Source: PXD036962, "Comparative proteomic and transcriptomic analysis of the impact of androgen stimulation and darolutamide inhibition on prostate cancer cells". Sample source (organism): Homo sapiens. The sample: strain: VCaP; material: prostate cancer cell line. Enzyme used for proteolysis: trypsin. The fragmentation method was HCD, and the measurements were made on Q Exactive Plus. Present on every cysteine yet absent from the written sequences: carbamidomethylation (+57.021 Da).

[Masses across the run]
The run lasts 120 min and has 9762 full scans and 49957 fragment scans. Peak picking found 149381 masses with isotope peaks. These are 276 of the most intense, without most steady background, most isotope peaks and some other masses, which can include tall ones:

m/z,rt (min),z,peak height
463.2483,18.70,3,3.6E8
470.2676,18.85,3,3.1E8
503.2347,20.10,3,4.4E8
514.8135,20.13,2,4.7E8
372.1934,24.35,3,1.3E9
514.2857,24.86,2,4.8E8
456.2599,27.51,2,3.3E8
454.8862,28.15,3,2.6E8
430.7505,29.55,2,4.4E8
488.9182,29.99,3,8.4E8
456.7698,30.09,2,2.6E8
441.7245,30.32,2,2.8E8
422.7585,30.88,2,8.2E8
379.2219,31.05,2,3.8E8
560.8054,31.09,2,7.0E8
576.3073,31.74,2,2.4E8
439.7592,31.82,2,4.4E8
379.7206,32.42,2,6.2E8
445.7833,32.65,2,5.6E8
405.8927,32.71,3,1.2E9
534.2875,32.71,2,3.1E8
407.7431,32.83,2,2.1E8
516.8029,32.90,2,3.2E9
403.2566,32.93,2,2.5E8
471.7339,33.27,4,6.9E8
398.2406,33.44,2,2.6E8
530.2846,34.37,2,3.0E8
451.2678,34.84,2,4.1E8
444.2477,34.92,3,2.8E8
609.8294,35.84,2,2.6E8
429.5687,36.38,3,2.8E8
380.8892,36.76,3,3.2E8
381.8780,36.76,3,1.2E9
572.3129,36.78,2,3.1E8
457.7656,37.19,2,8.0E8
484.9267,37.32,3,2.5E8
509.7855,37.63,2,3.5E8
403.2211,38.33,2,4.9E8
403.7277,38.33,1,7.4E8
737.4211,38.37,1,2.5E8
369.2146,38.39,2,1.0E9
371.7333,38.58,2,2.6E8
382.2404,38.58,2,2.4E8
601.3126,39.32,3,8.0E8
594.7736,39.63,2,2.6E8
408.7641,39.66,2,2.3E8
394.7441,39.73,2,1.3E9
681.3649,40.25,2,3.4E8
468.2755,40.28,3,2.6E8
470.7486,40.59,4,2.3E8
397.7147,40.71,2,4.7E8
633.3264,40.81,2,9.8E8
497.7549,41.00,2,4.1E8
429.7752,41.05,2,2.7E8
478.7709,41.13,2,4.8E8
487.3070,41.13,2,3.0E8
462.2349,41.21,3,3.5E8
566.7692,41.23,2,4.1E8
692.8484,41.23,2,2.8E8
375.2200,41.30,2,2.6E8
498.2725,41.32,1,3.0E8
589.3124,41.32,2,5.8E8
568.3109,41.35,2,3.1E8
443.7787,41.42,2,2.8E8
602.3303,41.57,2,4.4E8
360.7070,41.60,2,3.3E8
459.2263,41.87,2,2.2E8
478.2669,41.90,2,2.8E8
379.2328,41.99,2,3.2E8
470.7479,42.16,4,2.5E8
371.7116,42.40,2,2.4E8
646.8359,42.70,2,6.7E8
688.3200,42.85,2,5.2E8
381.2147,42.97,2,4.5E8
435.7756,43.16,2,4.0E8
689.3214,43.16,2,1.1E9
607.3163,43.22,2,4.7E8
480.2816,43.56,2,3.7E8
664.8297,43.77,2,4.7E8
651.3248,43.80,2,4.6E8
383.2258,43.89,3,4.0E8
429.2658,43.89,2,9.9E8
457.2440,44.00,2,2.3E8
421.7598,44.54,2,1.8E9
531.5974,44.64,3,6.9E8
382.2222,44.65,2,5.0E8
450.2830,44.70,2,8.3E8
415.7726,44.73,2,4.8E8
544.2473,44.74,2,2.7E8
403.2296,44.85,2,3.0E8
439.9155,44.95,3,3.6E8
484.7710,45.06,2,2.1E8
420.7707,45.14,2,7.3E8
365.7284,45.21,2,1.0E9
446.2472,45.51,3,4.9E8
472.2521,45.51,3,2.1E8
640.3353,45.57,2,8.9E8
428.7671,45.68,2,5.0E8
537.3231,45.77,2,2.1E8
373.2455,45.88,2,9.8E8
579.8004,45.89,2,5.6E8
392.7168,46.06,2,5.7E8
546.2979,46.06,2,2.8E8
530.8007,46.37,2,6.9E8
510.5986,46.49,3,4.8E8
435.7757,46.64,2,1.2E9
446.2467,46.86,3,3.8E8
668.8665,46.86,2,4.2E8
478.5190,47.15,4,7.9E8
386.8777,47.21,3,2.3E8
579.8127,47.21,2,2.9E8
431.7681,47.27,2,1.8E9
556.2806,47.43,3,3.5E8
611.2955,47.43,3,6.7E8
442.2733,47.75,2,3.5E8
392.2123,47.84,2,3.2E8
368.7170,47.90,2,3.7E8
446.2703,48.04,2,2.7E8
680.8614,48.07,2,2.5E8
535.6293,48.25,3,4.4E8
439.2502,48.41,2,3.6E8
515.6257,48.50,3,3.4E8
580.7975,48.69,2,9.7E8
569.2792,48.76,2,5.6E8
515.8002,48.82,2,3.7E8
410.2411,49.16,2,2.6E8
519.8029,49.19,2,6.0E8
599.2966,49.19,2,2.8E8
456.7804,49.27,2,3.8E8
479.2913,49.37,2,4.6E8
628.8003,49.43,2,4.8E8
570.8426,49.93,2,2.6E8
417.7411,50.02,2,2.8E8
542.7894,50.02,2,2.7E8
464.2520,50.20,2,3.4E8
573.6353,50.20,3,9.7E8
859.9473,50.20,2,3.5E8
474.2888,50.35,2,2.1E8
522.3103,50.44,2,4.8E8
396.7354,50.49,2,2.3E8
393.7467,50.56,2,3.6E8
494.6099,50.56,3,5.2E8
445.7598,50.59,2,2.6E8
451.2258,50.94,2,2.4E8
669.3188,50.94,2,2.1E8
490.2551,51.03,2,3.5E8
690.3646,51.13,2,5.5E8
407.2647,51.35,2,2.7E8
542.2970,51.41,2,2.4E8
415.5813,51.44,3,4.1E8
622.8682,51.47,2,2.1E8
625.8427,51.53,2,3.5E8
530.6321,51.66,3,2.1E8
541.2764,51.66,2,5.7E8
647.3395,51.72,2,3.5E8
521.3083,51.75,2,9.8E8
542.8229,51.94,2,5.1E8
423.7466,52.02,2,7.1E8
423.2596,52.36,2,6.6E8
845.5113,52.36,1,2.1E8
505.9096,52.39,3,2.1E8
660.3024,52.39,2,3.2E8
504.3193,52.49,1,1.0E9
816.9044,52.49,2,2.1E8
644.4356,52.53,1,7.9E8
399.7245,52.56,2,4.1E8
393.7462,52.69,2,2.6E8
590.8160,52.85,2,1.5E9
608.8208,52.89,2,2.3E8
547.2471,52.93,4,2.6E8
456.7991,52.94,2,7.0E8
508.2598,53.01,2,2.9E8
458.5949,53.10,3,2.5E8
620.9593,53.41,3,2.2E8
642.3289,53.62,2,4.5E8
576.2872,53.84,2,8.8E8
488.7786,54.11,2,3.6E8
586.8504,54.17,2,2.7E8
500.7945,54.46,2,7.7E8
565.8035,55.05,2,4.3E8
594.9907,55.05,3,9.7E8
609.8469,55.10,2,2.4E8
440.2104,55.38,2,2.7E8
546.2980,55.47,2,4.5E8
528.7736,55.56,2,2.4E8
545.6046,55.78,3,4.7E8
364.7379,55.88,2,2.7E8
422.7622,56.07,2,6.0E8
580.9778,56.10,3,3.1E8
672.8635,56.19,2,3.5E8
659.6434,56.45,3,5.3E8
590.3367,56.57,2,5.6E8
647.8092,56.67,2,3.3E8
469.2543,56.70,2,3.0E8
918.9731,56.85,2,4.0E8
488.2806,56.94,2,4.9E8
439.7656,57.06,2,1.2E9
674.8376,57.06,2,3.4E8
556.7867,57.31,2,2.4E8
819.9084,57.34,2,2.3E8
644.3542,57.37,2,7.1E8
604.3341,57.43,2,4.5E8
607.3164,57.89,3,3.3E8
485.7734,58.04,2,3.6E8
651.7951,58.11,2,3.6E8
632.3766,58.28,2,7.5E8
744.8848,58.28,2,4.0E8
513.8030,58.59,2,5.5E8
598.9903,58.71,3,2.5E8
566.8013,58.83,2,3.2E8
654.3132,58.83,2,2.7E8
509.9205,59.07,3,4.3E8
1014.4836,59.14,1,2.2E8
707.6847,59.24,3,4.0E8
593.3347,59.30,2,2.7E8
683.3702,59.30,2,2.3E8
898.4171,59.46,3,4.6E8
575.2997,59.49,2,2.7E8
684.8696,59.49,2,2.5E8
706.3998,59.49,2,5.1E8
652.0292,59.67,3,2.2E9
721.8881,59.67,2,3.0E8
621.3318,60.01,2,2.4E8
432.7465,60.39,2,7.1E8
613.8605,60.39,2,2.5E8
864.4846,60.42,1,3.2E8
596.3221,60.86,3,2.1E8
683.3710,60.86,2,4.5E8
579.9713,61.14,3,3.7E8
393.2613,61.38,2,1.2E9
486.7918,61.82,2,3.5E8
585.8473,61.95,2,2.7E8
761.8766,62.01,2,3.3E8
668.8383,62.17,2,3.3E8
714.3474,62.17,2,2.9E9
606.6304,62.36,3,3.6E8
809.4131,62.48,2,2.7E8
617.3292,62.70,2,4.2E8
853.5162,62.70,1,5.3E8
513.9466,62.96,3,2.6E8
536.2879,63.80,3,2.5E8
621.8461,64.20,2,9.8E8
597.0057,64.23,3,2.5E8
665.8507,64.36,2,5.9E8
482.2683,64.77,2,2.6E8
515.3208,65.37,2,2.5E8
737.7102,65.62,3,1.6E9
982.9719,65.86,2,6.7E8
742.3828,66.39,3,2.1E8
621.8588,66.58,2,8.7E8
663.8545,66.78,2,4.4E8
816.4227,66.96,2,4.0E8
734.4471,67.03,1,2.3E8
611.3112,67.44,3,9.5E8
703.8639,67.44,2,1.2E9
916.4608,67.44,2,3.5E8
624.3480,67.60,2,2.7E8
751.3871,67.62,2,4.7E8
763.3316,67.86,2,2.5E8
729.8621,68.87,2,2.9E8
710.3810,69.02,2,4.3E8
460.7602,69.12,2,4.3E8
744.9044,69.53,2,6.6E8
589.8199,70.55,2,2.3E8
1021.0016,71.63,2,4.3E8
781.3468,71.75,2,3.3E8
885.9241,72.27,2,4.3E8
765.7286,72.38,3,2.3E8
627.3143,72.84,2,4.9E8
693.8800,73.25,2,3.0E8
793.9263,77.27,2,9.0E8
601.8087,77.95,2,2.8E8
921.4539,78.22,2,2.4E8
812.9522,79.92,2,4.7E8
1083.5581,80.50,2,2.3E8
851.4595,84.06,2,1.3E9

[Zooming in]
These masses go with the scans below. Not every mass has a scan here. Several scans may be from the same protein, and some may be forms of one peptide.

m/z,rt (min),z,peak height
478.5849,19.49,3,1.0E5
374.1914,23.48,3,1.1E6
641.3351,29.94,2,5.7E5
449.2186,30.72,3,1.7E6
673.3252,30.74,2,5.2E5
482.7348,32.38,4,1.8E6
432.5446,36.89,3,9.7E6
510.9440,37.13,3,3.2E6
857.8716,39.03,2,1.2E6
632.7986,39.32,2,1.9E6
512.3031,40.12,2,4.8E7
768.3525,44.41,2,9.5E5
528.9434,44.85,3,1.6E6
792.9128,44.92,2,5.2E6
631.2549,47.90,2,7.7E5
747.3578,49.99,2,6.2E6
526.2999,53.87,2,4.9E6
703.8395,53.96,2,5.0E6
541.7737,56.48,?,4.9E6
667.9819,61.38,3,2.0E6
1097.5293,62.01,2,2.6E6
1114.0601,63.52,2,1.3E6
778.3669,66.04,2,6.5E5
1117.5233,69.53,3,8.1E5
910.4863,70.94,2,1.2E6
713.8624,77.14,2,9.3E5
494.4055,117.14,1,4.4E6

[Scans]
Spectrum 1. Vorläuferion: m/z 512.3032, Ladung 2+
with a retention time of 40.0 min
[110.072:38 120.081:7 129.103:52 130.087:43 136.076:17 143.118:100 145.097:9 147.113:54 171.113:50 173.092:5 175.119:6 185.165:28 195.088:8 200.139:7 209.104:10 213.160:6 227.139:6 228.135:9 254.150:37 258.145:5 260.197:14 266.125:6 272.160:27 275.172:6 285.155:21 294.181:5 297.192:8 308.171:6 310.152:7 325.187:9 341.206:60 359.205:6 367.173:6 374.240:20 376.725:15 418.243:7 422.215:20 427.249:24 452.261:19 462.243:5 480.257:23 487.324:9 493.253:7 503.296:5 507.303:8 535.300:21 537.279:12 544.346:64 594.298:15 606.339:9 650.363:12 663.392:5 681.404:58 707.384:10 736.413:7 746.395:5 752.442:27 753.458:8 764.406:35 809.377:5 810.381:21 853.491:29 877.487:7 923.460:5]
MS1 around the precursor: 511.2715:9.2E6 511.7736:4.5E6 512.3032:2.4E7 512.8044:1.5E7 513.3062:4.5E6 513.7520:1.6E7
Top hit: GLTAHGINIK (prob. 99%)
Source protein: Probable cysteine--tRNA ligase, mitochondrial (CARS2, Q9HA77)
Fragment annotation: [(147.11, "y1+ +K"), (260.20, "y2+ +I"), (374.24, "y3+ +N"), (487.32, "y4+ +I"), (544.35, "y5+ +G"), (681.40, "y6+ +H"), (341.21, "y6++"), (752.44, "y7+ +A"), (376.73, "y7++"), (853.49, "y8+ +T"), (427.25, "y8++"), (171.11, "b2+ +GL"), (272.16, "b3+ +T"), (480.26, "b5+ +AH"), (537.28, "b6+ +G"), (650.36, "b7+ +I"), (764.41, "b8+ +N"), (877.49, "b9+ +I"), (129.10, "y1-H2O+"), (130.09, "y1-NH3+"), (418.24, "y8-H2O++"), (254.15, "b3-H2O+"), (325.19, "b4-H2O+"), (462.24, "b5-H2O+"), (746.40, "b8-H2O+"), (143.12, "a2+"), (452.26, "a5+"), (736.41, "a8+"), (503.30, "precursor-H2O++"), (145.10, "int. TA-CO"), (173.09, "int. TA"), (195.09, "int. HG"), (200.14, "int. IN-CO"), (209.10, "int. AH"), (228.14, "int. IN"), (266.13, "int. AHG"), (285.16, "int. GIN"), (308.17, "int. HGI"), (310.15, "int. TAH"), (367.17, "int. TAHG"), (422.22, "int. HGIN"), (110.07, "imm H")]

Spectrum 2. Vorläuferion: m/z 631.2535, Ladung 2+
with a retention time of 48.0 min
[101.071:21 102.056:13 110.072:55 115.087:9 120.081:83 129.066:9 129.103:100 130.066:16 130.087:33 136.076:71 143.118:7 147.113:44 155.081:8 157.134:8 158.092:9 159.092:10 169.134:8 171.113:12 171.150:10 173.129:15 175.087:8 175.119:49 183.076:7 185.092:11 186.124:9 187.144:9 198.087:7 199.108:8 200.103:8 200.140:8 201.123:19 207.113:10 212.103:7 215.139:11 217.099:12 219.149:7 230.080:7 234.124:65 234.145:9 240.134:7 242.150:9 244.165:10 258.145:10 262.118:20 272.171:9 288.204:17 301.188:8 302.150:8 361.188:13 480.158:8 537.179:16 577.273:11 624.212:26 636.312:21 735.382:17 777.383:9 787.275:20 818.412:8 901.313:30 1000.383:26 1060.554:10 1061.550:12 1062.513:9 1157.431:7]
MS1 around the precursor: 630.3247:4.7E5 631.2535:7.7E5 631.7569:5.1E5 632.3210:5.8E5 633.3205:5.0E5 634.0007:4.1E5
Top hit: not identified

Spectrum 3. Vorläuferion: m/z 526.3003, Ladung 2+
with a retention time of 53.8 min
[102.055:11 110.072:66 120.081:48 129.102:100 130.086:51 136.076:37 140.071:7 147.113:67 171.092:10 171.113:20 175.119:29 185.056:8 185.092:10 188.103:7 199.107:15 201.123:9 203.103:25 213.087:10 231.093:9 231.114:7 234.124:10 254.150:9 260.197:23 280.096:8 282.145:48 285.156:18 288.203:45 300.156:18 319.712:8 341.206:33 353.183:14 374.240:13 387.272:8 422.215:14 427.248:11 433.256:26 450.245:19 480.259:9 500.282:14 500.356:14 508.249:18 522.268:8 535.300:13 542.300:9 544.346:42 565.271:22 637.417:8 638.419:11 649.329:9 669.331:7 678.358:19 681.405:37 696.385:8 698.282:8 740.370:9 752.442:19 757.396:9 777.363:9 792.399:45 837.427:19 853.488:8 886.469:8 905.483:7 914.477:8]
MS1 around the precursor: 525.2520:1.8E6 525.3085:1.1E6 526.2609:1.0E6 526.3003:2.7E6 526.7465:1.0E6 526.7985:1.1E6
Compared with scan 1, the neutral mass is about 27.99 Da heavier. Shared peaks include that scan's y2+, y3+, y5+, y6+, y6++, y7+, y8+ and y8++. Moved by the same mass: scan 1's b2+ to 199.11, b3+ to 300.16, b5+ to 508.25, b6+ to 565.27, b7+ to 678.36.
Top hit: (+27.99)-GLTAHGINIK (prob. 85%)
Source protein: Probable cysteine--tRNA ligase, mitochondrial (CARS2, Q9HA77)
Fragment annotation: [(147.11, "y1+ +K"), (260.20, "y2+ +I"), (374.24, "y3+ +N"), (544.35, "y5+ +GI"), (681.41, "y6+ +H"), (341.21, "y6++"), (752.44, "y7+ +A"), (853.49, "y8+ +T"), (427.25, "y8++"), (199.11, "b2+ +(+27.99)-GL"), (300.16, "b3+ +T"), (508.25, "b5+ +AH"), (565.27, "b6+ +G"), (678.36, "b7+ +I"), (792.40, "b8+ +N"), (905.48, "b9+ +I"), (129.10, "y1-H2O+"), (130.09, "y1-NH3+"), (282.15, "b3-H2O+"), (353.18, "b4-H2O+"), (171.11, "a2+"), (480.26, "a5+"), (285.16, "int. GIN"), (422.22, "int. HGIN"), (110.07, "imm H")]

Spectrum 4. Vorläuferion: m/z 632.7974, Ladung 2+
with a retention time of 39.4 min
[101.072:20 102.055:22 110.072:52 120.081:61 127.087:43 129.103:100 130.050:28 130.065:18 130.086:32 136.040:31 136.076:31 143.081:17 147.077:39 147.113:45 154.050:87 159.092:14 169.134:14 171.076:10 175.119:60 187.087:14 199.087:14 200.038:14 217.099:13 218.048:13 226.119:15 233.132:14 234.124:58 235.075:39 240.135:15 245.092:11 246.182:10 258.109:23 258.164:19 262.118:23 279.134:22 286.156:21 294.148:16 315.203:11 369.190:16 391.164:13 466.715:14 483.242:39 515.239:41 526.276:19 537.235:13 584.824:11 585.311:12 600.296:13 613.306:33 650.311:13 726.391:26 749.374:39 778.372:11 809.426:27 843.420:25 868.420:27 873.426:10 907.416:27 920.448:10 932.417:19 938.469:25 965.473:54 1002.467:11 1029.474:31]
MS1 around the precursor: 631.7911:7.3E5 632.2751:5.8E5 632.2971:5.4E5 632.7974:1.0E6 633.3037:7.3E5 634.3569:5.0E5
Top hit: NFEM(+15.99)LSHVDR at M+1 (prob. 99%)
Source protein: Zinc finger MYM-type protein 3 (ZMYM3, Q14202)
Fragment annotation: [(175.12, "y1+ +R"), (526.28, "y4+ +HVD"), (613.31, "y5+ +S"), (726.39, "y6+ +L"), (873.43, "y7+ +M(+15.99)"), (1002.47, "y8+ +E"), (262.12, "b2+ +NF"), (391.16, "b3+ +E"), (809.43, "y7-CH4SO+"), (938.47, "y8-CH4SO+"), (245.09, "b2-NH3+"), (234.12, "a2+"), (600.30, "precursor-CH4SO++"), (537.24, "int. FEM(+15.99)L"), (102.06, "imm E"), (110.07, "imm H"), (120.08, "imm F")]

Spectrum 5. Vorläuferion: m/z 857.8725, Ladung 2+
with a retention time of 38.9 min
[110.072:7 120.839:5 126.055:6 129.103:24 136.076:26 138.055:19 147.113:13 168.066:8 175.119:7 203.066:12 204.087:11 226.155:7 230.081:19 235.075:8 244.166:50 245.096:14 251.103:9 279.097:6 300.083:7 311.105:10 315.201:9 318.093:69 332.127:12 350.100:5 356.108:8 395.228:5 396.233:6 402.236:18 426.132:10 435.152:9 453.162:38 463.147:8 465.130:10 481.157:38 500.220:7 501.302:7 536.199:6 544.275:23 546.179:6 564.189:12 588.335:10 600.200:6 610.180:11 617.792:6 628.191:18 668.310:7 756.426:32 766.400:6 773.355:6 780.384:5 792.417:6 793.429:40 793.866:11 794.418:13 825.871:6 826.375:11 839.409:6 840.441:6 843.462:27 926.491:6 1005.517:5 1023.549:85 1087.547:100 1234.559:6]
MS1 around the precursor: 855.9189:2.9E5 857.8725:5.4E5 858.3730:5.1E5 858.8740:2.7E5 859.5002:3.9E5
Top hit: SDDYM(+15.99)PM(+15.99)SPASVSAPK (prob. 99%)
Source protein: Insulin receptor substrate 2 (IRS2, Q9Y4H2)
Fragment annotation: [(147.11, "y1+ +K"), (244.17, "y2+ +P"), (315.20, "y3+ +A"), (402.24, "y4+ +S"), (501.30, "y5+ +V"), (588.34, "y6+ +S"), (756.43, "y8+ +PA"), (843.46, "y9+ +S"), (1087.55, "y11+ +PM(+15.99)"), (544.28, "y11++"), (617.79, "y12++ +M(+15.99)"), (203.07, "b2+ +SD"), (318.09, "b3+ +D"), (481.16, "b4+ +Y"), (628.19, "b5+ +M(+15.99)"), (129.10, "y1-H2O+"), (226.16, "y2-H2O+"), (926.49, "y10-CH4SO+"), (1023.55, "y11-CH4SO+"), (300.08, "b3-H2O+"), (463.15, "b4-H2O+"), (610.18, "b5-H2O+"), (453.16, "a4+"), (600.20, "a5+"), (825.87, "precursor-CH4SO++"), (235.08, "int. M(+15.99)S"), (245.10, "int. M(+15.99)P"), (251.10, "int. DY-CO"), (279.10, "int. DY"), (311.11, "int. YM(+15.99)"), (332.13, "int. PM(+15.99)S"), (426.13, "int. DYM(+15.99)"), (500.22, "int. PM(+15.99)SPA"), (136.08, "imm Y")]

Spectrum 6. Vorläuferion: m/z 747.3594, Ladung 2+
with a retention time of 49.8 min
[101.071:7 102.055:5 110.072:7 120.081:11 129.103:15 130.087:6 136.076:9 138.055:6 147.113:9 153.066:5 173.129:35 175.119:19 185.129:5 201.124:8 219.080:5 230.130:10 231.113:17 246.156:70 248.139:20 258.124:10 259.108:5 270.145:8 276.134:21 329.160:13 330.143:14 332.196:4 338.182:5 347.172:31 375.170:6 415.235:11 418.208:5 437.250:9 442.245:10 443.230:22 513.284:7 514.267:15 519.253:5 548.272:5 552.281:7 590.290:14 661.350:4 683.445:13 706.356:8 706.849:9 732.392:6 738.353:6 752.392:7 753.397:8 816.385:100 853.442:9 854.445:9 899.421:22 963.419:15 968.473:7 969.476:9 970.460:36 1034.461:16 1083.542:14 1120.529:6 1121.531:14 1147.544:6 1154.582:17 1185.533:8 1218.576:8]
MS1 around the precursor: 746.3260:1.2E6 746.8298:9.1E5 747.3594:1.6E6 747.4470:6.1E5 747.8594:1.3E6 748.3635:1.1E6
Top hit: QFALAM(+15.99)PEATGDAR (prob. 99%)
Source protein: Probable cysteine--tRNA ligase, mitochondrial (CARS2, Q9HA77)
Fragment annotation: [(175.12, "y1+ +R"), (246.16, "y2+ +A"), (418.21, "y4+ +GD"), (519.25, "y5+ +T"), (590.29, "y6+ +A"), (816.39, "y8+ +PE"), (963.42, "y9+ +M(+15.99)"), (1034.46, "y10+ +A"), (1147.54, "y11+ +L"), (1218.58, "y12+ +A"), (276.13, "b2+ +QF"), (347.17, "b3+ +A"), (899.42, "y9-CH4SO+"), (970.46, "y10-CH4SO+"), (1083.54, "y11-CH4SO+"), (1154.58, "y12-CH4SO+"), (258.12, "b2-H2O+"), (259.11, "b2-NH3+"), (329.16, "b3-H2O+"), (330.14, "b3-NH3+"), (442.25, "b4-H2O+"), (443.23, "b4-NH3+"), (513.28, "b5-H2O+"), (514.27, "b5-NH3+"), (101.07, "a1+"), (248.14, "a2+"), (738.35, "precursor-H2O++"), (185.13, "int. AL"), (219.08, "int. AM(+15.99)"), (332.20, "int. FAL"), (102.06, "imm E"), (120.08, "imm F")]

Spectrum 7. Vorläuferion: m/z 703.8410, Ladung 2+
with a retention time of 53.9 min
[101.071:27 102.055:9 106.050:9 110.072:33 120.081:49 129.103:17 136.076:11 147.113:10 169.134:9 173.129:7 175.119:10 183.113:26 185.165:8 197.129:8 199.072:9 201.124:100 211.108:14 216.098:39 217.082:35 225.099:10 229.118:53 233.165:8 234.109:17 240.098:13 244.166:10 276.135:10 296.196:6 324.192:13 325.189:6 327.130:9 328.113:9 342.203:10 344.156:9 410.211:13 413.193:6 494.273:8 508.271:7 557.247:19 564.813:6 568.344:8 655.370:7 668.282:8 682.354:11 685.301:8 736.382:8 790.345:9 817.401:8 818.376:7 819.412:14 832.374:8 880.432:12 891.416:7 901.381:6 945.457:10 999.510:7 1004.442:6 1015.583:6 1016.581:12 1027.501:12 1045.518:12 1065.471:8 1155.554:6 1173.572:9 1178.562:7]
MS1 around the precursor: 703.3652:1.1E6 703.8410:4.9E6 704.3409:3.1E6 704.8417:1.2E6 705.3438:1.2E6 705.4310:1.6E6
Top hit: EVLFQHSGFQQS (prob. 99%)
Source protein: Phosphopantothenoylcysteine decarboxylase (PPCDC, Q96CD2)
Fragment annotation: [(106.05, "y1+ +S"), (234.11, "y2+ +Q"), (790.35, "y7+"), (1065.47, "y9+ +FQ"), (1178.56, "y10+ +L"), (229.12, "b2+ +EV"), (342.20, "b3+ +L"), (1045.52, "b9+"), (1173.57, "b10+ +Q"), (216.10, "y2-H2O+"), (217.08, "y2-NH3+"), (344.16, "y3-H2O+"), (901.38, "y8-NH3+"), (211.11, "b2-H2O+"), (324.19, "b3-H2O+"), (736.38, "b6-H2O+"), (880.43, "b8-H2O+"), (1027.50, "b9-H2O+"), (1155.55, "b10-H2O+"), (102.06, "a1+"), (201.12, "a2+"), (225.10, "int. HS"), (276.14, "int. FQ"), (413.19, "int. FQH"), (101.07, "imm Q"), (110.07, "imm H"), (120.08, "imm F")]

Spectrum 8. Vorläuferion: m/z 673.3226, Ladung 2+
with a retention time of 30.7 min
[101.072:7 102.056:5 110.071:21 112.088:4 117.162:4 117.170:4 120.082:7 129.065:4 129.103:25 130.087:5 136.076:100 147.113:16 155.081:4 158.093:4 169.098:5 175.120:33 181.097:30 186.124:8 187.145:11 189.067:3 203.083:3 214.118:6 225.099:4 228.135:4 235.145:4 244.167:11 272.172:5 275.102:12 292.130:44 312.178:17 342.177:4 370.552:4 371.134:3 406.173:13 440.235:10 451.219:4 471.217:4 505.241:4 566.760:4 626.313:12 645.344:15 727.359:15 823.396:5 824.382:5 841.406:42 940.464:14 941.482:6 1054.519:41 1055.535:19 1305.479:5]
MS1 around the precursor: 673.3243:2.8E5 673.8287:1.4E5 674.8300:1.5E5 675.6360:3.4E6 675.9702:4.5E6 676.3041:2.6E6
Top hit: YQNVNTWQHR (prob. 99%)
Source protein: Protein O-mannose kinase (POMK, Q9H5K3)
Fragment annotation: [(175.12, "y1+ +R"), (312.18, "y2+ +H"), (440.24, "y3+ +Q"), (626.31, "y4+ +W"), (727.36, "y5+ +T"), (841.41, "y6+ +N"), (940.46, "y7+ +V"), (1054.52, "y8+ +N"), (292.13, "b2+ +YQ"), (406.17, "b3+ +N"), (505.24, "b4+ +V"), (158.09, "y1-NH3+"), (823.40, "y6-H2O+"), (824.38, "y6-NH3+"), (275.10, "b2-NH3+"), (186.12, "int. NV-CO"), (214.12, "int. NV"), (342.18, "int. QNV"), (101.07, "imm Q"), (110.07, "imm H"), (112.09, "imm R-NH3"), (136.08, "imm Y")]

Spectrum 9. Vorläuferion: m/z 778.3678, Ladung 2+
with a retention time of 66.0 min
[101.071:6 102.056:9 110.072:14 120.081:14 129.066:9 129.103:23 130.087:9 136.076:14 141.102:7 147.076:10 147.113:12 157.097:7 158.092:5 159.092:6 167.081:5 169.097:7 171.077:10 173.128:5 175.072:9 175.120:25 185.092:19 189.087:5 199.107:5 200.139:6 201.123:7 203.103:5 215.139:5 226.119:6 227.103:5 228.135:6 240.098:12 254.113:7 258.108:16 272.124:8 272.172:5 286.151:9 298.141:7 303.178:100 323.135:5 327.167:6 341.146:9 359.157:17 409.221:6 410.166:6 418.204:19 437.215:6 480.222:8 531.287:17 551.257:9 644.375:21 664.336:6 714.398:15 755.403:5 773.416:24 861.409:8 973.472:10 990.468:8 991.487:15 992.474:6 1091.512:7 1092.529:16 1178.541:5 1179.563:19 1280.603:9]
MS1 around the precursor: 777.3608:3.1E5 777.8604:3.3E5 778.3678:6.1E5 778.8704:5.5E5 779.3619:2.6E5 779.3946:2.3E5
Top hit: SSTTSTW(+31.99)ELLDQR (prob. 90%)
Source protein: Probable cysteine--tRNA ligase, mitochondrial (CARS2, Q9HA77)
Fragment annotation: [(175.12, "y1+ +R"), (303.18, "y2+ +Q"), (418.20, "y3+ +D"), (531.29, "y4+ +L"), (644.38, "y5+ +L"), (773.42, "y6+ +E"), (991.49, "y7+ +W(+31.99)"), (1092.53, "y8+ +T"), (1179.56, "y9+ +S"), (1280.60, "y10+ +T"), (175.07, "b2+ +SS"), (158.09, "y1-NH3+"), (286.15, "y2-NH3+"), (755.40, "y6-H2O+"), (973.47, "y7-H2O+"), (258.11, "b3-H2O+"), (359.16, "b4-H2O+"), (147.08, "a2+"), (171.08, "int. ST-H2O"), (185.09, "int. TT-H2O"), (189.09, "int. ST"), (203.10, "int. TT"), (101.07, "imm Q"), (102.06, "imm E"), (159.09, "imm W")]

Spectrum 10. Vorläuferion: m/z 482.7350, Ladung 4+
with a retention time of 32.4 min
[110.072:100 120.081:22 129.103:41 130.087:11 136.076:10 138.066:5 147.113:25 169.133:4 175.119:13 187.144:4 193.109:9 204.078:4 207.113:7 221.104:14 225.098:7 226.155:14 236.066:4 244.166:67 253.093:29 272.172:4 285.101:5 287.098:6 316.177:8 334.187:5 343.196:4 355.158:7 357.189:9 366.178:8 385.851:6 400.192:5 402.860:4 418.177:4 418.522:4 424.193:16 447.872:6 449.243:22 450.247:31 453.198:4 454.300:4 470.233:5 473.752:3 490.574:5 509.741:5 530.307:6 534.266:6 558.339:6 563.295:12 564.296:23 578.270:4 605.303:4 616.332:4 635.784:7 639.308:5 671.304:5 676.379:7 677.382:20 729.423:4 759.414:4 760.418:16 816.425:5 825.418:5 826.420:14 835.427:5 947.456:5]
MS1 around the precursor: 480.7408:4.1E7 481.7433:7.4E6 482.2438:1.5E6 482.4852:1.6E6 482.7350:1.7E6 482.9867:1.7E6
Top hit: DHIM(+15.99)SHPALHDALNDPK at M+1 (prob. 98%)
Source protein: tRNA:m(4)X modification enzyme TRM13 homolog (TRMT13, Q9NUP7)
Fragment annotation: [(147.11, "y1+ +K"), (244.17, "y2+ +P"), (253.09, "b2+ +DH"), (366.18, "b3+ +I"), (453.20, "b8++"), (509.74, "b9++ +L"), (578.27, "b10++ +H"), (385.85, "b10+++"), (635.78, "b11++ +D"), (424.19, "b11+++"), (671.30, "b12++ +A"), (447.87, "b12+++"), (129.10, "y1-H2O+"), (130.09, "y1-NH3+"), (226.16, "y2-H2O+"), (225.10, "a2+"), (534.27, "int. PALHD"), (605.30, "int. PALHDA"), (110.07, "imm H")]

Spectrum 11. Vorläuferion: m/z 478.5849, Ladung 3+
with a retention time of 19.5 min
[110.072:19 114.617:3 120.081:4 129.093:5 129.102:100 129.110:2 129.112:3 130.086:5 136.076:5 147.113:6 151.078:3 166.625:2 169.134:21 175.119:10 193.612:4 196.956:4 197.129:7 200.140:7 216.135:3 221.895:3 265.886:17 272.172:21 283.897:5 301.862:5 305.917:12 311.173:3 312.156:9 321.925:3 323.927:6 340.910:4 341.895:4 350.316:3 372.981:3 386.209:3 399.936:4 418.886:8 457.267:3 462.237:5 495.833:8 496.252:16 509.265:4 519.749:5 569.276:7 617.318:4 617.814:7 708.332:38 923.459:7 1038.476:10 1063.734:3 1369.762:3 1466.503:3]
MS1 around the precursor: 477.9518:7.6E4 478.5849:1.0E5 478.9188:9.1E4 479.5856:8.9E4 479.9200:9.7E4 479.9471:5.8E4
Top hit: AKPVN(+0.98)SKPDSAYR (prob. 99%)
Source protein: Fatty acid CoA ligase Acsl3 (ACSL3, O95573)
Fragment annotation: [(175.12, "y1+ +R"), (496.25, "y4+ +SAY"), (708.33, "y6+ +PD"), (923.46, "y8+ +SK"), (462.24, "y8++"), (1038.48, "y9+ +N(+0.98)"), (519.75, "y9++"), (569.28, "y10++ +V"), (617.81, "y11++ +P"), (200.14, "b2+ +AK"), (312.16, "int. PVN(+0.98)"), (129.11, "imm R"), (136.08, "imm Y")]

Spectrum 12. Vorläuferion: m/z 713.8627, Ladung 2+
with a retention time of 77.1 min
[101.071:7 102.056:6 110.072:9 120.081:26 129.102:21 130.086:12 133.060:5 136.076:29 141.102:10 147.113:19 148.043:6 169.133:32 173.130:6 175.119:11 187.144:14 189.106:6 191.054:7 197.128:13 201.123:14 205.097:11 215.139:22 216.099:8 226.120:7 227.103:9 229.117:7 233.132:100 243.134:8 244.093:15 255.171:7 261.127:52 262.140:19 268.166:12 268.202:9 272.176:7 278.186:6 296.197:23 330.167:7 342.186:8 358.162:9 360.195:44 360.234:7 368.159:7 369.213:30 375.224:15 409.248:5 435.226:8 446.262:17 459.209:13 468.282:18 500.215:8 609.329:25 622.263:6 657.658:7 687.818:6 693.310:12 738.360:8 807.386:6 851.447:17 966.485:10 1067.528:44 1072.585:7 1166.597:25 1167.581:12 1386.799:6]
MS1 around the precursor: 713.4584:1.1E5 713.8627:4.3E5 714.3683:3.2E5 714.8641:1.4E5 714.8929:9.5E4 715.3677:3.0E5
Top hit: M(+15.99)LVTDLEYALDK (prob. 99%)
Source protein: Nonsense-mediated mRNA decay factor SMG7 (SMG7, Q92540)
Fragment annotation: [(147.11, "y1+ +K"), (262.14, "y2+ +D"), (375.22, "y3+ +L"), (446.26, "y4+ +A"), (609.33, "y5+ +Y"), (738.36, "y6+ +E"), (851.45, "y7+ +L"), (966.49, "y8+ +D"), (1067.53, "y9+ +T"), (1166.60, "y10+ +V"), (261.13, "b2+ +M(+15.99)L"), (360.20, "b3+ +V"), (129.10, "y1-H2O+"), (130.09, "y1-NH3+"), (197.13, "b2-CH4SO+"), (296.20, "b3-CH4SO+"), (342.19, "b3-H2O+"), (233.13, "a2+"), (173.13, "int. VT-CO"), (201.12, "int. VT"), (215.14, "int. LE-CO"), (229.12, "int. DL"), (243.13, "int. LE"), (330.17, "int. TDL"), (358.16, "int. DLE"), (459.21, "int. TDLE"), (102.06, "imm E"), (136.08, "imm Y")]

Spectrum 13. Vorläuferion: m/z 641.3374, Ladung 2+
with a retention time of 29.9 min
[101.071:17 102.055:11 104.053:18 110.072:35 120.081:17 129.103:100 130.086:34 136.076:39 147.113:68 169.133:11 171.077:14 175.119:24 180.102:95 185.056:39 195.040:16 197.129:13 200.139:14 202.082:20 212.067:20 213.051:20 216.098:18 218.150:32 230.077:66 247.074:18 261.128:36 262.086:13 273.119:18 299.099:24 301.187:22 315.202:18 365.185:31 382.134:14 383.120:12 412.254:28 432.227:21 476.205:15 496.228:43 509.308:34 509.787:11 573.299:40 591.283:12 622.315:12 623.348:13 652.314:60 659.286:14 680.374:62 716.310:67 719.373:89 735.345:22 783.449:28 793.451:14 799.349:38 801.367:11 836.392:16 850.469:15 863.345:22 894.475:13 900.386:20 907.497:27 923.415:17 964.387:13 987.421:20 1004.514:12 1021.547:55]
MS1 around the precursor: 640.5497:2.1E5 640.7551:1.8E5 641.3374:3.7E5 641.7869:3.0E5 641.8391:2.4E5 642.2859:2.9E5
Top hit: IM(+15.99)NGGIGGGPPPAK (prob. 99%)
Source protein: OTU domain-containing protein 7B (OTUD7B, Q6GQQ9)
Fragment annotation: [(147.11, "y1+ +K"), (218.15, "y2+ +A"), (315.20, "y3+ +P"), (412.25, "y4+ +P"), (509.31, "y5+ +P"), (623.35, "y7+ +GG"), (680.37, "y8+ +G"), (793.45, "y9+ +I"), (850.47, "y10+ +G"), (907.50, "y11+ +G"), (1021.55, "y12+ +N"), (261.13, "b2+ +IM(+15.99)"), (129.10, "y1-H2O+"), (130.09, "y1-NH3+"), (200.14, "y2-H2O+"), (1004.51, "y12-NH3+"), (197.13, "b2-CH4SO+"), (104.05, "imm M")]
Likely interfering peptide: DNSTM(+15.99)GYMM(+15.99)AK, 2+, precursor 640.75. Ions: b2+ 230.08, y3+ 365.19, y4+ 496.23, y5+ 659.29, y6+ 716.31, y7+ 863.35, y8+ 964.39

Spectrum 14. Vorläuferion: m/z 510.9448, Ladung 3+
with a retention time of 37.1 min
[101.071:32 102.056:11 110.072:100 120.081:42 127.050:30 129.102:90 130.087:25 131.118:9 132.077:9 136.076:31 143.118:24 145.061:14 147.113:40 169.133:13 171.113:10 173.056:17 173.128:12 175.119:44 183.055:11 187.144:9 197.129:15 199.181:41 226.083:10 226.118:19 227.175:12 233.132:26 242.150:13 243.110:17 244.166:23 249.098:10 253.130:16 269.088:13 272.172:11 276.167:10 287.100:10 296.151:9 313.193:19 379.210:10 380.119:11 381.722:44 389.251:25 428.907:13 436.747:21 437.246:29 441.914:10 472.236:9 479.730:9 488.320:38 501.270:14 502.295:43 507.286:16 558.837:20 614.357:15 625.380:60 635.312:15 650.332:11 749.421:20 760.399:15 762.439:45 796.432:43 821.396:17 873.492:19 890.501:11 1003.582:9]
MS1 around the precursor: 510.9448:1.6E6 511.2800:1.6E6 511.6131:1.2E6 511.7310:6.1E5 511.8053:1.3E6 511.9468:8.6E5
Top hit: GDNQILQHHVLTR (prob. 99%)
Source protein: Stonin-2 (STON2, Q8WXE9)
Fragment annotation: [(175.12, "y1+ +R"), (276.17, "y2+ +T"), (389.25, "y3+ +L"), (488.32, "y4+ +V"), (625.38, "y5+ +H"), (313.19, "y5++"), (762.44, "y6+ +H"), (381.72, "y6++"), (890.50, "y7+ +Q"), (1003.58, "y8+ +L"), (502.30, "y8++"), (558.84, "y9++ +I"), (173.06, "b2+ +GD"), (287.10, "b3+ +N"), (436.75, "y7-H2O++"), (614.36, "y10-NH3++"), (269.09, "b3-H2O+"), (145.06, "a2+"), (199.18, "int. IL-CO"), (227.18, "int. IL"), (242.15, "int. QI"), (243.11, "int. NQ"), (379.21, "int. LQH"), (101.07, "imm Q"), (110.07, "imm H")]

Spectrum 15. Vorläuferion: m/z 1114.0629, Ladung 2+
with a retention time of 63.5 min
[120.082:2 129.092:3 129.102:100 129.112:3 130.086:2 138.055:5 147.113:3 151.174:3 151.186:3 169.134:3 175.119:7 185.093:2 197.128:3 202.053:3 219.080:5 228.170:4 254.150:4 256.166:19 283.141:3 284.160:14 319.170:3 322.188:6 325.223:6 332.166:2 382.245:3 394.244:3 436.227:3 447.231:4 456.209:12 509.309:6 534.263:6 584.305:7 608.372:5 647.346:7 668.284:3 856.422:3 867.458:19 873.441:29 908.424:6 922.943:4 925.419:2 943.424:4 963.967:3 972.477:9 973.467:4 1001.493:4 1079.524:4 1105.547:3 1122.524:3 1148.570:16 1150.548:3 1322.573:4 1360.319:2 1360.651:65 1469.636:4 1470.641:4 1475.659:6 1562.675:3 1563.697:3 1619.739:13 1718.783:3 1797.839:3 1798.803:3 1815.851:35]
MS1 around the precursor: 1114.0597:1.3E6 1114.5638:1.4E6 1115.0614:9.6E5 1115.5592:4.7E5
Top hit: (+27.99)-VGVKPVGSDPDFQPELSGAGSR (prob. 85%)
Source protein: Thioredoxin-like protein 1 (TXNL1, O43396)
Fragment annotation: [(175.12, "y1+ +R"), (319.17, "y3+ +GS"), (447.23, "y5+ +GA"), (534.26, "y6+ +S"), (647.35, "y7+ +L"), (873.44, "y9+ +PE"), (1001.49, "y10+ +Q"), (1148.57, "y11+ +F"), (1360.65, "y13+ +PD"), (1475.66, "y14+ +D"), (1619.74, "y16+ +GS"), (1718.78, "y17+ +V"), (1815.85, "y18+ +P"), (908.42, "y18++"), (972.48, "y19++ +K"), (185.09, "b2+ +(+27.99)-VG"), (284.16, "b3+ +V"), (509.31, "b5+ +KP"), (608.37, "b6+ +V"), (867.46, "b9+ +GSD"), (1079.52, "b11+ +PD"), (856.42, "y9-NH3+"), (1797.84, "y18-H2O+"), (1798.80, "y18-NH3+"), (963.97, "y19-NH3++"), (394.24, "b4-H2O+"), (256.17, "a3+"), (1105.55, "precursor-NH3++"), (169.13, "int. PV-CO"), (197.13, "int. PV"), (228.17, "int. VK"), (254.15, "int. PVG"), (325.22, "int. VKP"), (382.25, "int. GVKP"), (456.21, "int. PVGSD"), (120.08, "imm F"), (129.11, "imm R")]

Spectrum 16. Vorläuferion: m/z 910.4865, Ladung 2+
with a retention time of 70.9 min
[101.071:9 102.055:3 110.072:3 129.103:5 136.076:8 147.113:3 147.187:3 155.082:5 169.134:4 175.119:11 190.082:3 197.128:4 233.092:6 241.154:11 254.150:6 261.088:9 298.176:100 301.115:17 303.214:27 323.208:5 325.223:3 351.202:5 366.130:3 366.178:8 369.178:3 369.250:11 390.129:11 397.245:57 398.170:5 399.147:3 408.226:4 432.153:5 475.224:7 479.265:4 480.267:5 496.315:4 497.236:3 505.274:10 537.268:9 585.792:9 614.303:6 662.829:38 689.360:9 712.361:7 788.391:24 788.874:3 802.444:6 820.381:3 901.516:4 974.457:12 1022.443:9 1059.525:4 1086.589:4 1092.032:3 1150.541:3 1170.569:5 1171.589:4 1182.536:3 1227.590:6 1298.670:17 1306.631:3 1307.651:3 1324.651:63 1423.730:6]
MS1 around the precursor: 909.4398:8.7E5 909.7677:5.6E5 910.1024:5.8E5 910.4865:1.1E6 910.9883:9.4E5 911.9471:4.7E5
Top hit: (+27.99)-LVGVVPGPVGEPADSDKR (prob. 90%)
Source protein: Probable cysteine--tRNA ligase, mitochondrial (CARS2, Q9HA77)
Fragment annotation: [(175.12, "y1+ +R"), (303.21, "y2+ +K"), (505.27, "y4+ +SD"), (788.39, "y7+ +PAD"), (974.46, "y9+ +GE"), (537.27, "y10++ +V"), (1170.57, "y11+ +P"), (585.79, "y11++"), (1227.59, "y12+ +G"), (614.30, "y12++"), (1324.65, "y13+ +P"), (662.83, "y13++"), (1423.73, "y14+ +V"), (712.36, "y14++"), (241.15, "b2+ +(+27.99)-LV"), (298.18, "b3+ +G"), (397.25, "b4+ +V"), (496.32, "b5+ +V"), (1306.63, "y13-H2O+"), (369.25, "a4+"), (155.08, "int. PG"), (169.13, "int. VP-CO"), (197.13, "int. VP"), (254.15, "int. VPG"), (351.20, "int. VPGP"), (408.23, "int. PGPVG"), (102.06, "imm E")]

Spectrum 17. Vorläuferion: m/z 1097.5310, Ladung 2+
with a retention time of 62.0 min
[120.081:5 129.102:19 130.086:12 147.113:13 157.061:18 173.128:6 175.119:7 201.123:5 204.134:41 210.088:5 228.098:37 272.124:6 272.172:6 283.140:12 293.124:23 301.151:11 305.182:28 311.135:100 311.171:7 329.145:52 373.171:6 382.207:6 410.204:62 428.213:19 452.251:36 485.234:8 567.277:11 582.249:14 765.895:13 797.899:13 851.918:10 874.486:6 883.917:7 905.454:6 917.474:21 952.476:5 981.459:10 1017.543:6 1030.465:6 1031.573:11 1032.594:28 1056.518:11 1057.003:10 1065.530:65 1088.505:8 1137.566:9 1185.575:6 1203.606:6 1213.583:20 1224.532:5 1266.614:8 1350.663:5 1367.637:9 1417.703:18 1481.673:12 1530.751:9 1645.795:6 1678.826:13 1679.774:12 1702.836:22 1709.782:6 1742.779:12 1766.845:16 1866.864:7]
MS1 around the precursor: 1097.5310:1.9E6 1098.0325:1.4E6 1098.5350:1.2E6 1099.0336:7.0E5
Top hit: (+27.99)-QATVGDINTERPGM(+15.99)LDFTGK (prob. 90%)
Source protein: Acyl-CoA-binding protein (DBI, P07108)
Fragment annotation: [(147.11, "y1+ +K"), (204.13, "y2+ +G"), (305.18, "y3+ +T"), (452.25, "y4+ +F"), (567.28, "y5+ +D"), (981.46, "y9+"), (1137.57, "y10+ +R"), (1266.61, "y11+ +E"), (797.90, "y14++ +INT"), (1766.85, "y16+ +GD"), (883.92, "y16++"), (157.06, "b1+ +(+27.99)-Q"), (228.10, "b2+ +A"), (329.15, "b3+ +T"), (428.21, "b4+ +V"), (485.23, "b5+ +G"), (1213.58, "b11+"), (1367.64, "b13+ +PG"), (1742.78, "b16+ +M(+15.99)LD"), (129.10, "y1-H2O+"), (130.09, "y1-NH3+"), (917.47, "y9-CH4SO+"), (1417.70, "y13-CH4SO+"), (765.90, "y14-CH4SO++"), (1702.84, "y16-CH4SO+"), (851.92, "y16-CH4SO++"), (210.09, "b2-H2O+"), (311.14, "b3-H2O+"), (410.20, "b4-H2O+"), (582.25, "b6-H2O+"), (301.15, "a3+"), (1065.53, "precursor-CH4SO++"), (173.13, "int. TV-CO"), (201.12, "int. TV"), (272.12, "int. VGD"), (373.17, "int. TVGD"), (120.08, "imm F")]

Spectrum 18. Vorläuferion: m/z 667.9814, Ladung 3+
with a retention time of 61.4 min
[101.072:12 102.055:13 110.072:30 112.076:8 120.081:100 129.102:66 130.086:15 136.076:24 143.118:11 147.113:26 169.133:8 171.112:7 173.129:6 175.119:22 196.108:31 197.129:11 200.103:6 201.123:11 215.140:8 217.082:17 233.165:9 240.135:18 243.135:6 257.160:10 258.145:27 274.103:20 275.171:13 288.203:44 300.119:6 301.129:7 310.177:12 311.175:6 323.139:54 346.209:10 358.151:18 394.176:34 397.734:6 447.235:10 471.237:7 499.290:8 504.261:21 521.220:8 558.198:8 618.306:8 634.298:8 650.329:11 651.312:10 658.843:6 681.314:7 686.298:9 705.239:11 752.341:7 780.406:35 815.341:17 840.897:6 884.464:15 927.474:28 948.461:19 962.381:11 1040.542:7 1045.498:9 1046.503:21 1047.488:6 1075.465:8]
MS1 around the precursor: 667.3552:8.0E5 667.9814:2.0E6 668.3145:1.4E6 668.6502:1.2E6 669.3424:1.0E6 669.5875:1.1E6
Top hit: (+27.99)-TKPSDEEM(+15.99)LFIYGHYK (prob. 85%); T(+27.99)KPSDEEM(+15.99)LFIYGHYK (prob. 5%)
Source protein: Acyl-CoA-binding protein (DBI, P07108)
Fragment annotation, taking the likeliest candidate: [(147.11, "y1+ +K"), (310.18, "y2+ +Y"), (447.24, "y3+ +H"), (504.26, "y4+ +G"), (780.41, "y6+ +IY"), (927.47, "y7+ +F"), (258.15, "b2+ +(+27.99)-TK"), (686.30, "b6+"), (815.34, "b7+ +E"), (962.38, "b8+ +M(+15.99)"), (1075.47, "b9+ +L"), (129.10, "y1-H2O+"), (130.09, "y1-NH3+"), (240.14, "b2-H2O+"), (102.06, "a1+"), (300.12, "int. PSD"), (358.15, "int. YGH"), (471.24, "int. IYGH"), (705.24, "int. PSDEEM(+15.99)"), (110.07, "imm H"), (120.08, "imm F"), (136.08, "imm Y")]

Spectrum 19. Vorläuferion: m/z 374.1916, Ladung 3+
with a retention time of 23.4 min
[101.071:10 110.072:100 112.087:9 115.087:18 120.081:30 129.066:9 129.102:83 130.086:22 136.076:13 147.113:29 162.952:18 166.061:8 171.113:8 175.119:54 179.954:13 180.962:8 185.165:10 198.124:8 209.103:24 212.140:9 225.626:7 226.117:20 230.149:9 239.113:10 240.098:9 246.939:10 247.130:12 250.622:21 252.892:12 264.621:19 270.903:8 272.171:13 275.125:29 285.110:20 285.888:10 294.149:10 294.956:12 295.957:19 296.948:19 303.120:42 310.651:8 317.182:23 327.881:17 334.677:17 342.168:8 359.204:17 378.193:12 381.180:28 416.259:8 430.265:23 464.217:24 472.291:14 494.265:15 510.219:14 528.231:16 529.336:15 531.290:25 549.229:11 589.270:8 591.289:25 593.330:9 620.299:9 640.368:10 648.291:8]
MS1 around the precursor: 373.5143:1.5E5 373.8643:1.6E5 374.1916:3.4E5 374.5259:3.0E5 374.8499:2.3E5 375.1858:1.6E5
Top hit: (+27.99)-HHPQVLSM(+15.99)K (prob. 90%)
Source protein: Bifunctional purine biosynthesis protein ATIC (ATIC, P31939)
Fragment annotation: [(147.11, "y1+ +K"), (294.15, "y2+ +M(+15.99)"), (381.18, "y3+ +S"), (494.27, "y4+ +L"), (593.33, "y5+ +V"), (166.06, "b1+ +(+27.99)-H"), (303.12, "b2+ +H"), (528.23, "b4+ +PQ"), (264.62, "b4++"), (129.10, "y1-H2O+"), (130.09, "y1-NH3+"), (230.15, "y2-CH4SO+"), (317.18, "y3-CH4SO+"), (430.27, "y4-CH4SO+"), (529.34, "y5-CH4SO+"), (285.11, "b2-H2O+"), (510.22, "b4-H2O+"), (275.13, "a2+"), (101.07, "imm Q"), (110.07, "imm H")]

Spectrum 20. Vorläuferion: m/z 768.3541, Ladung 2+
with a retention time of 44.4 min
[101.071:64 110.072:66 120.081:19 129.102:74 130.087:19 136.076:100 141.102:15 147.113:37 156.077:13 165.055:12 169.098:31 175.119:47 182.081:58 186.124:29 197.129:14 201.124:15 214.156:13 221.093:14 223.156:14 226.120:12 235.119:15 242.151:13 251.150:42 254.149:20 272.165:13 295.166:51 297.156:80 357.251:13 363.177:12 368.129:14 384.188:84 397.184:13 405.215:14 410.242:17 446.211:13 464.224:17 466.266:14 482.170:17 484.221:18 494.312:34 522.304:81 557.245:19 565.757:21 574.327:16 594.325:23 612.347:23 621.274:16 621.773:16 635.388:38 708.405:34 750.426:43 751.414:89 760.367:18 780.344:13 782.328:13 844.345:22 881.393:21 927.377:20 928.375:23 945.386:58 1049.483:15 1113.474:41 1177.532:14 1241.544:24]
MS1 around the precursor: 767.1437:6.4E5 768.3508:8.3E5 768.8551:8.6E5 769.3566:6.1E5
Top hit: YGM(+15.99)NPHQTPAQLY (prob. 99%)
Source protein: Bifunctional purine biosynthesis protein ATIC (ATIC, P31939)
Fragment annotation: [(182.08, "y1+ +Y"), (295.17, "y2+ +L"), (221.09, "b2+ +YG"), (368.13, "b3+ +M(+15.99)"), (482.17, "b4+ +N"), (844.35, "b7+ +PHQ"), (945.39, "b8+ +T"), (1113.47, "b10+ +PA"), (557.25, "b10++"), (1241.54, "b11+ +Q"), (621.27, "b11++"), (405.22, "y3-H2O+"), (780.34, "b7-CH4SO+"), (881.39, "b8-CH4SO+"), (927.38, "b8-H2O+"), (928.38, "b8-NH3+"), (1049.48, "b10-CH4SO+"), (297.16, "int. PAQ"), (363.18, "int. PHQ"), (410.24, "int. PAQL"), (464.22, "int. PHQT"), (101.07, "imm Q"), (110.07, "imm H"), (136.08, "imm Y"), (621.77, "b11++ iso1")]

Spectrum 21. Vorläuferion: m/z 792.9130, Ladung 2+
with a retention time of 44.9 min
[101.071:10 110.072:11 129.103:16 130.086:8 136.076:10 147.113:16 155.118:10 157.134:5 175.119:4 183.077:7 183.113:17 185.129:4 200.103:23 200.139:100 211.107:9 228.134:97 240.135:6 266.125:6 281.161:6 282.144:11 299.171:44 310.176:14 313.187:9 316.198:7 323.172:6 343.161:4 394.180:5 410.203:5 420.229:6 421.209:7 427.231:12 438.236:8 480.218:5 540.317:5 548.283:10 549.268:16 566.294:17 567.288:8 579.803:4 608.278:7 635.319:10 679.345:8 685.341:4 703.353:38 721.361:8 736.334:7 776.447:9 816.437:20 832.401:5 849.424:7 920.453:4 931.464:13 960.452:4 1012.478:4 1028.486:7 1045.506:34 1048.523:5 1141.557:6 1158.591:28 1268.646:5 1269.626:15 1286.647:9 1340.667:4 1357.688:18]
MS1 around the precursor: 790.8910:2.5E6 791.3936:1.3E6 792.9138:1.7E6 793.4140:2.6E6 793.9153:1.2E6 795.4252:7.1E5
Top hit: NLAQLNDIHQQYK (prob. 99%)
Source protein: Coiled-coil domain-containing protein 134 (CCDC134, Q9H6E4)
Fragment annotation: [(147.11, "y1+ +K"), (310.18, "y2+ +Y"), (438.24, "y3+ +Q"), (566.29, "y4+ +Q"), (703.35, "y5+ +H"), (816.44, "y6+ +I"), (931.46, "y7+ +D"), (1045.51, "y8+ +N"), (1158.59, "y9+ +L"), (579.80, "y9++"), (1286.65, "y10+ +Q"), (1357.69, "y11+ +A"), (679.35, "y11++"), (228.13, "b2+ +NL"), (299.17, "b3+ +A"), (427.23, "b4+ +Q"), (540.32, "b5+ +L"), (129.10, "y1-H2O+"), (130.09, "y1-NH3+"), (421.21, "y3-NH3+"), (548.28, "y4-H2O+"), (549.27, "y4-NH3+"), (1028.49, "y8-NH3+"), (1141.56, "y9-NH3+"), (1268.65, "y10-H2O+"), (1269.63, "y10-NH3+"), (635.32, "y10-NH3++"), (1340.67, "y11-NH3+"), (211.11, "b2-NH3+"), (281.16, "b3-H2O+"), (282.14, "b3-NH3+"), (410.20, "b4-NH3+"), (200.14, "a2+"), (157.13, "int. LA-CO"), (185.13, "int. LA"), (200.10, "int. AQ"), (266.13, "int. HQ"), (313.19, "int. LAQ"), (343.16, "int. LND"), (480.22, "int. NDIH"), (101.07, "imm Q"), (110.07, "imm H"), (136.08, "imm Y")]

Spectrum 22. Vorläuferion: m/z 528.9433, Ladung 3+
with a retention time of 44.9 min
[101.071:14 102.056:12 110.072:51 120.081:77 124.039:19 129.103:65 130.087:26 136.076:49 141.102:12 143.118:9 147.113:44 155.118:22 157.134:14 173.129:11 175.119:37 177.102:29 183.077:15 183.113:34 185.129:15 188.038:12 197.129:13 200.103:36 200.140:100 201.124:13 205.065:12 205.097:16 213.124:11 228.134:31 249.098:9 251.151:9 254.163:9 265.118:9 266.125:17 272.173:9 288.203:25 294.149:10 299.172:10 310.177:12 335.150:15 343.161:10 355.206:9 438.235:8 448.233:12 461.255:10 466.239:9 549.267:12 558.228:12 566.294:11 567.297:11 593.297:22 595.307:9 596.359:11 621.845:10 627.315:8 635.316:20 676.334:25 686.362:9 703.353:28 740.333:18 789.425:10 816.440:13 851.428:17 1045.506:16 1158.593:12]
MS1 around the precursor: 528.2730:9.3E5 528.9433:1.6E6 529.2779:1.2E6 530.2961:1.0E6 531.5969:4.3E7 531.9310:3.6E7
Same neutral mass as scan 21, in a different charge state and at about the same time. Shared peaks include that scan's y1+, y2+, y3+, y4+, y5+, y6+, y8+ and y9+.
Top hit: NLAQLNDIHQQYK (prob. 99%)
Source protein: Coiled-coil domain-containing protein 134 (CCDC134, Q9H6E4)
Fragment annotation: [(147.11, "y1+ +K"), (310.18, "y2+ +Y"), (438.24, "y3+ +Q"), (566.29, "y4+ +Q"), (703.35, "y5+ +H"), (816.44, "y6+ +I"), (466.24, "y7++ +D"), (1045.51, "y8+ +N"), (1158.59, "y9+ +L"), (228.13, "b2+ +NL"), (299.17, "b3+ +A"), (129.10, "y1-H2O+"), (130.09, "y1-NH3+"), (549.27, "y4-NH3+"), (635.32, "y10-NH3++"), (200.14, "a2+"), (343.16, "int. LND"), (101.07, "imm Q"), (110.07, "imm H"), (136.08, "imm Y")]

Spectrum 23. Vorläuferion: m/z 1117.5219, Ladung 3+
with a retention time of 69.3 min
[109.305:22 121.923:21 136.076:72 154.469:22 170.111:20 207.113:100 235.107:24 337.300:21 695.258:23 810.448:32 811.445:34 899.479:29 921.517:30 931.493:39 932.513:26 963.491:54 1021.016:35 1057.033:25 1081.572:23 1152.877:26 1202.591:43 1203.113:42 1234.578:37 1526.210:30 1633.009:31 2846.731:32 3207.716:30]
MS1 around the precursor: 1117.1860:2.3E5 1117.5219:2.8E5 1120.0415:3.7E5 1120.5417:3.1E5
Top hit: AYEDTADDGGELADERPAFPM(+15.99)VTAPLAQPER at M+2 (prob. 60%)
Source protein: Splicing regulator ARVCF (ARVCF, O00192), if the peptide is right
Fragment annotation: [(810.45, "y7+"), (963.49, "y17++"), (1021.02, "y18++ +D"), (235.11, "b2+ +AY"), (931.49, "y17-CH4SO++"), (207.11, "a2+"), (136.08, "imm Y"), (811.45, "y7+ iso1")]

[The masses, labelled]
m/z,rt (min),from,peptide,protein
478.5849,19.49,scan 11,AKPVN(+0.98)SKPDSAYR,ACSL3
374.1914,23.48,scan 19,(+27.99)-HHPQVLSM(+15.99)K,ATIC
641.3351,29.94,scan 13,IM(+15.99)NGGIGGGPPPAK,OTUD7B
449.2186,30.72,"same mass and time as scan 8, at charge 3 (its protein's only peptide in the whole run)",YQNVNTWQHR,POMK (rests on one peptide)
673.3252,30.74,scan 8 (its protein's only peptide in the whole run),YQNVNTWQHR,POMK (rests on one peptide)
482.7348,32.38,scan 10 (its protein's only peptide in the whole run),DHIM(+15.99)SHPALHDALNDPK at M+1,TRMT13 (rests on one peptide)
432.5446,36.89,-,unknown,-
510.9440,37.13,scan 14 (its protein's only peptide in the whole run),GDNQILQHHVLTR,STON2 (rests on one peptide)
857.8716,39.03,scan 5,SDDYM(+15.99)PM(+15.99)SPASVSAPK,IRS2
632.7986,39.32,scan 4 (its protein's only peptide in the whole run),NFEM(+15.99)LSHVDR at M+1,ZMYM3 (rests on one peptide)
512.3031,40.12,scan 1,GLTAHGINIK,CARS2
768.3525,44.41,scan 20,YGM(+15.99)NPHQTPAQLY,ATIC
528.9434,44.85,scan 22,NLAQLNDIHQQYK,CCDC134
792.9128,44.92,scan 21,NLAQLNDIHQQYK,CCDC134
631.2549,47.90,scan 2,unknown,-
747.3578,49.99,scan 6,QFALAM(+15.99)PEATGDAR,CARS2
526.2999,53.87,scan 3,(+27.99)-GLTAHGINIK,CARS2
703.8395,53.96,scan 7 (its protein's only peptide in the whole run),EVLFQHSGFQQS,PPCDC (rests on one peptide)
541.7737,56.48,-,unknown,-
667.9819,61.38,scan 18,(+27.99)-TKPSDEEM(+15.99)LFIYGHYK (site uncertain),DBI
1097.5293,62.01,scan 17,(+27.99)-QATVGDINTERPGM(+15.99)LDFTGK,DBI
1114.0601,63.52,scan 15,(+27.99)-VGVKPVGSDPDFQPELSGAGSR,TXNL1
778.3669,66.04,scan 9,SSTTSTW(+31.99)ELLDQR,CARS2
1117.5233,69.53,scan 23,AYEDTADDGGELADERPAFPM(+15.99)VTAPLAQPER at M+2 (uncertain),"ARVCF, if the peptide is right"
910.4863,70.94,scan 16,(+27.99)-LVGVVPGPVGEPADSDKR,CARS2
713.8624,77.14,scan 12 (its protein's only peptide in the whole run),M(+15.99)LVTDLEYALDK,SMG7 (rests on one peptide)
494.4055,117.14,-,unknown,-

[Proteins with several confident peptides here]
- Scans 1, 3, 6, 9 and 16: 4 peptides of Probable cysteine--tRNA ligase, mitochondrial (CARS2, Q9HA77). These scans cover residues 207-224, 499-512, 532-541 and 544-556 of its 564 residues.
- Scans 17 and 18: 2 peptides of Acyl-CoA-binding protein (DBI, P07108). These scans cover residues 18-53 of its 87 residues.
- Scans 19 and 20: 2 peptides of Bifunctional purine biosynthesis protein ATIC (ATIC, P31939). These scans cover residues 208-220 and 469-477 of its 592 residues.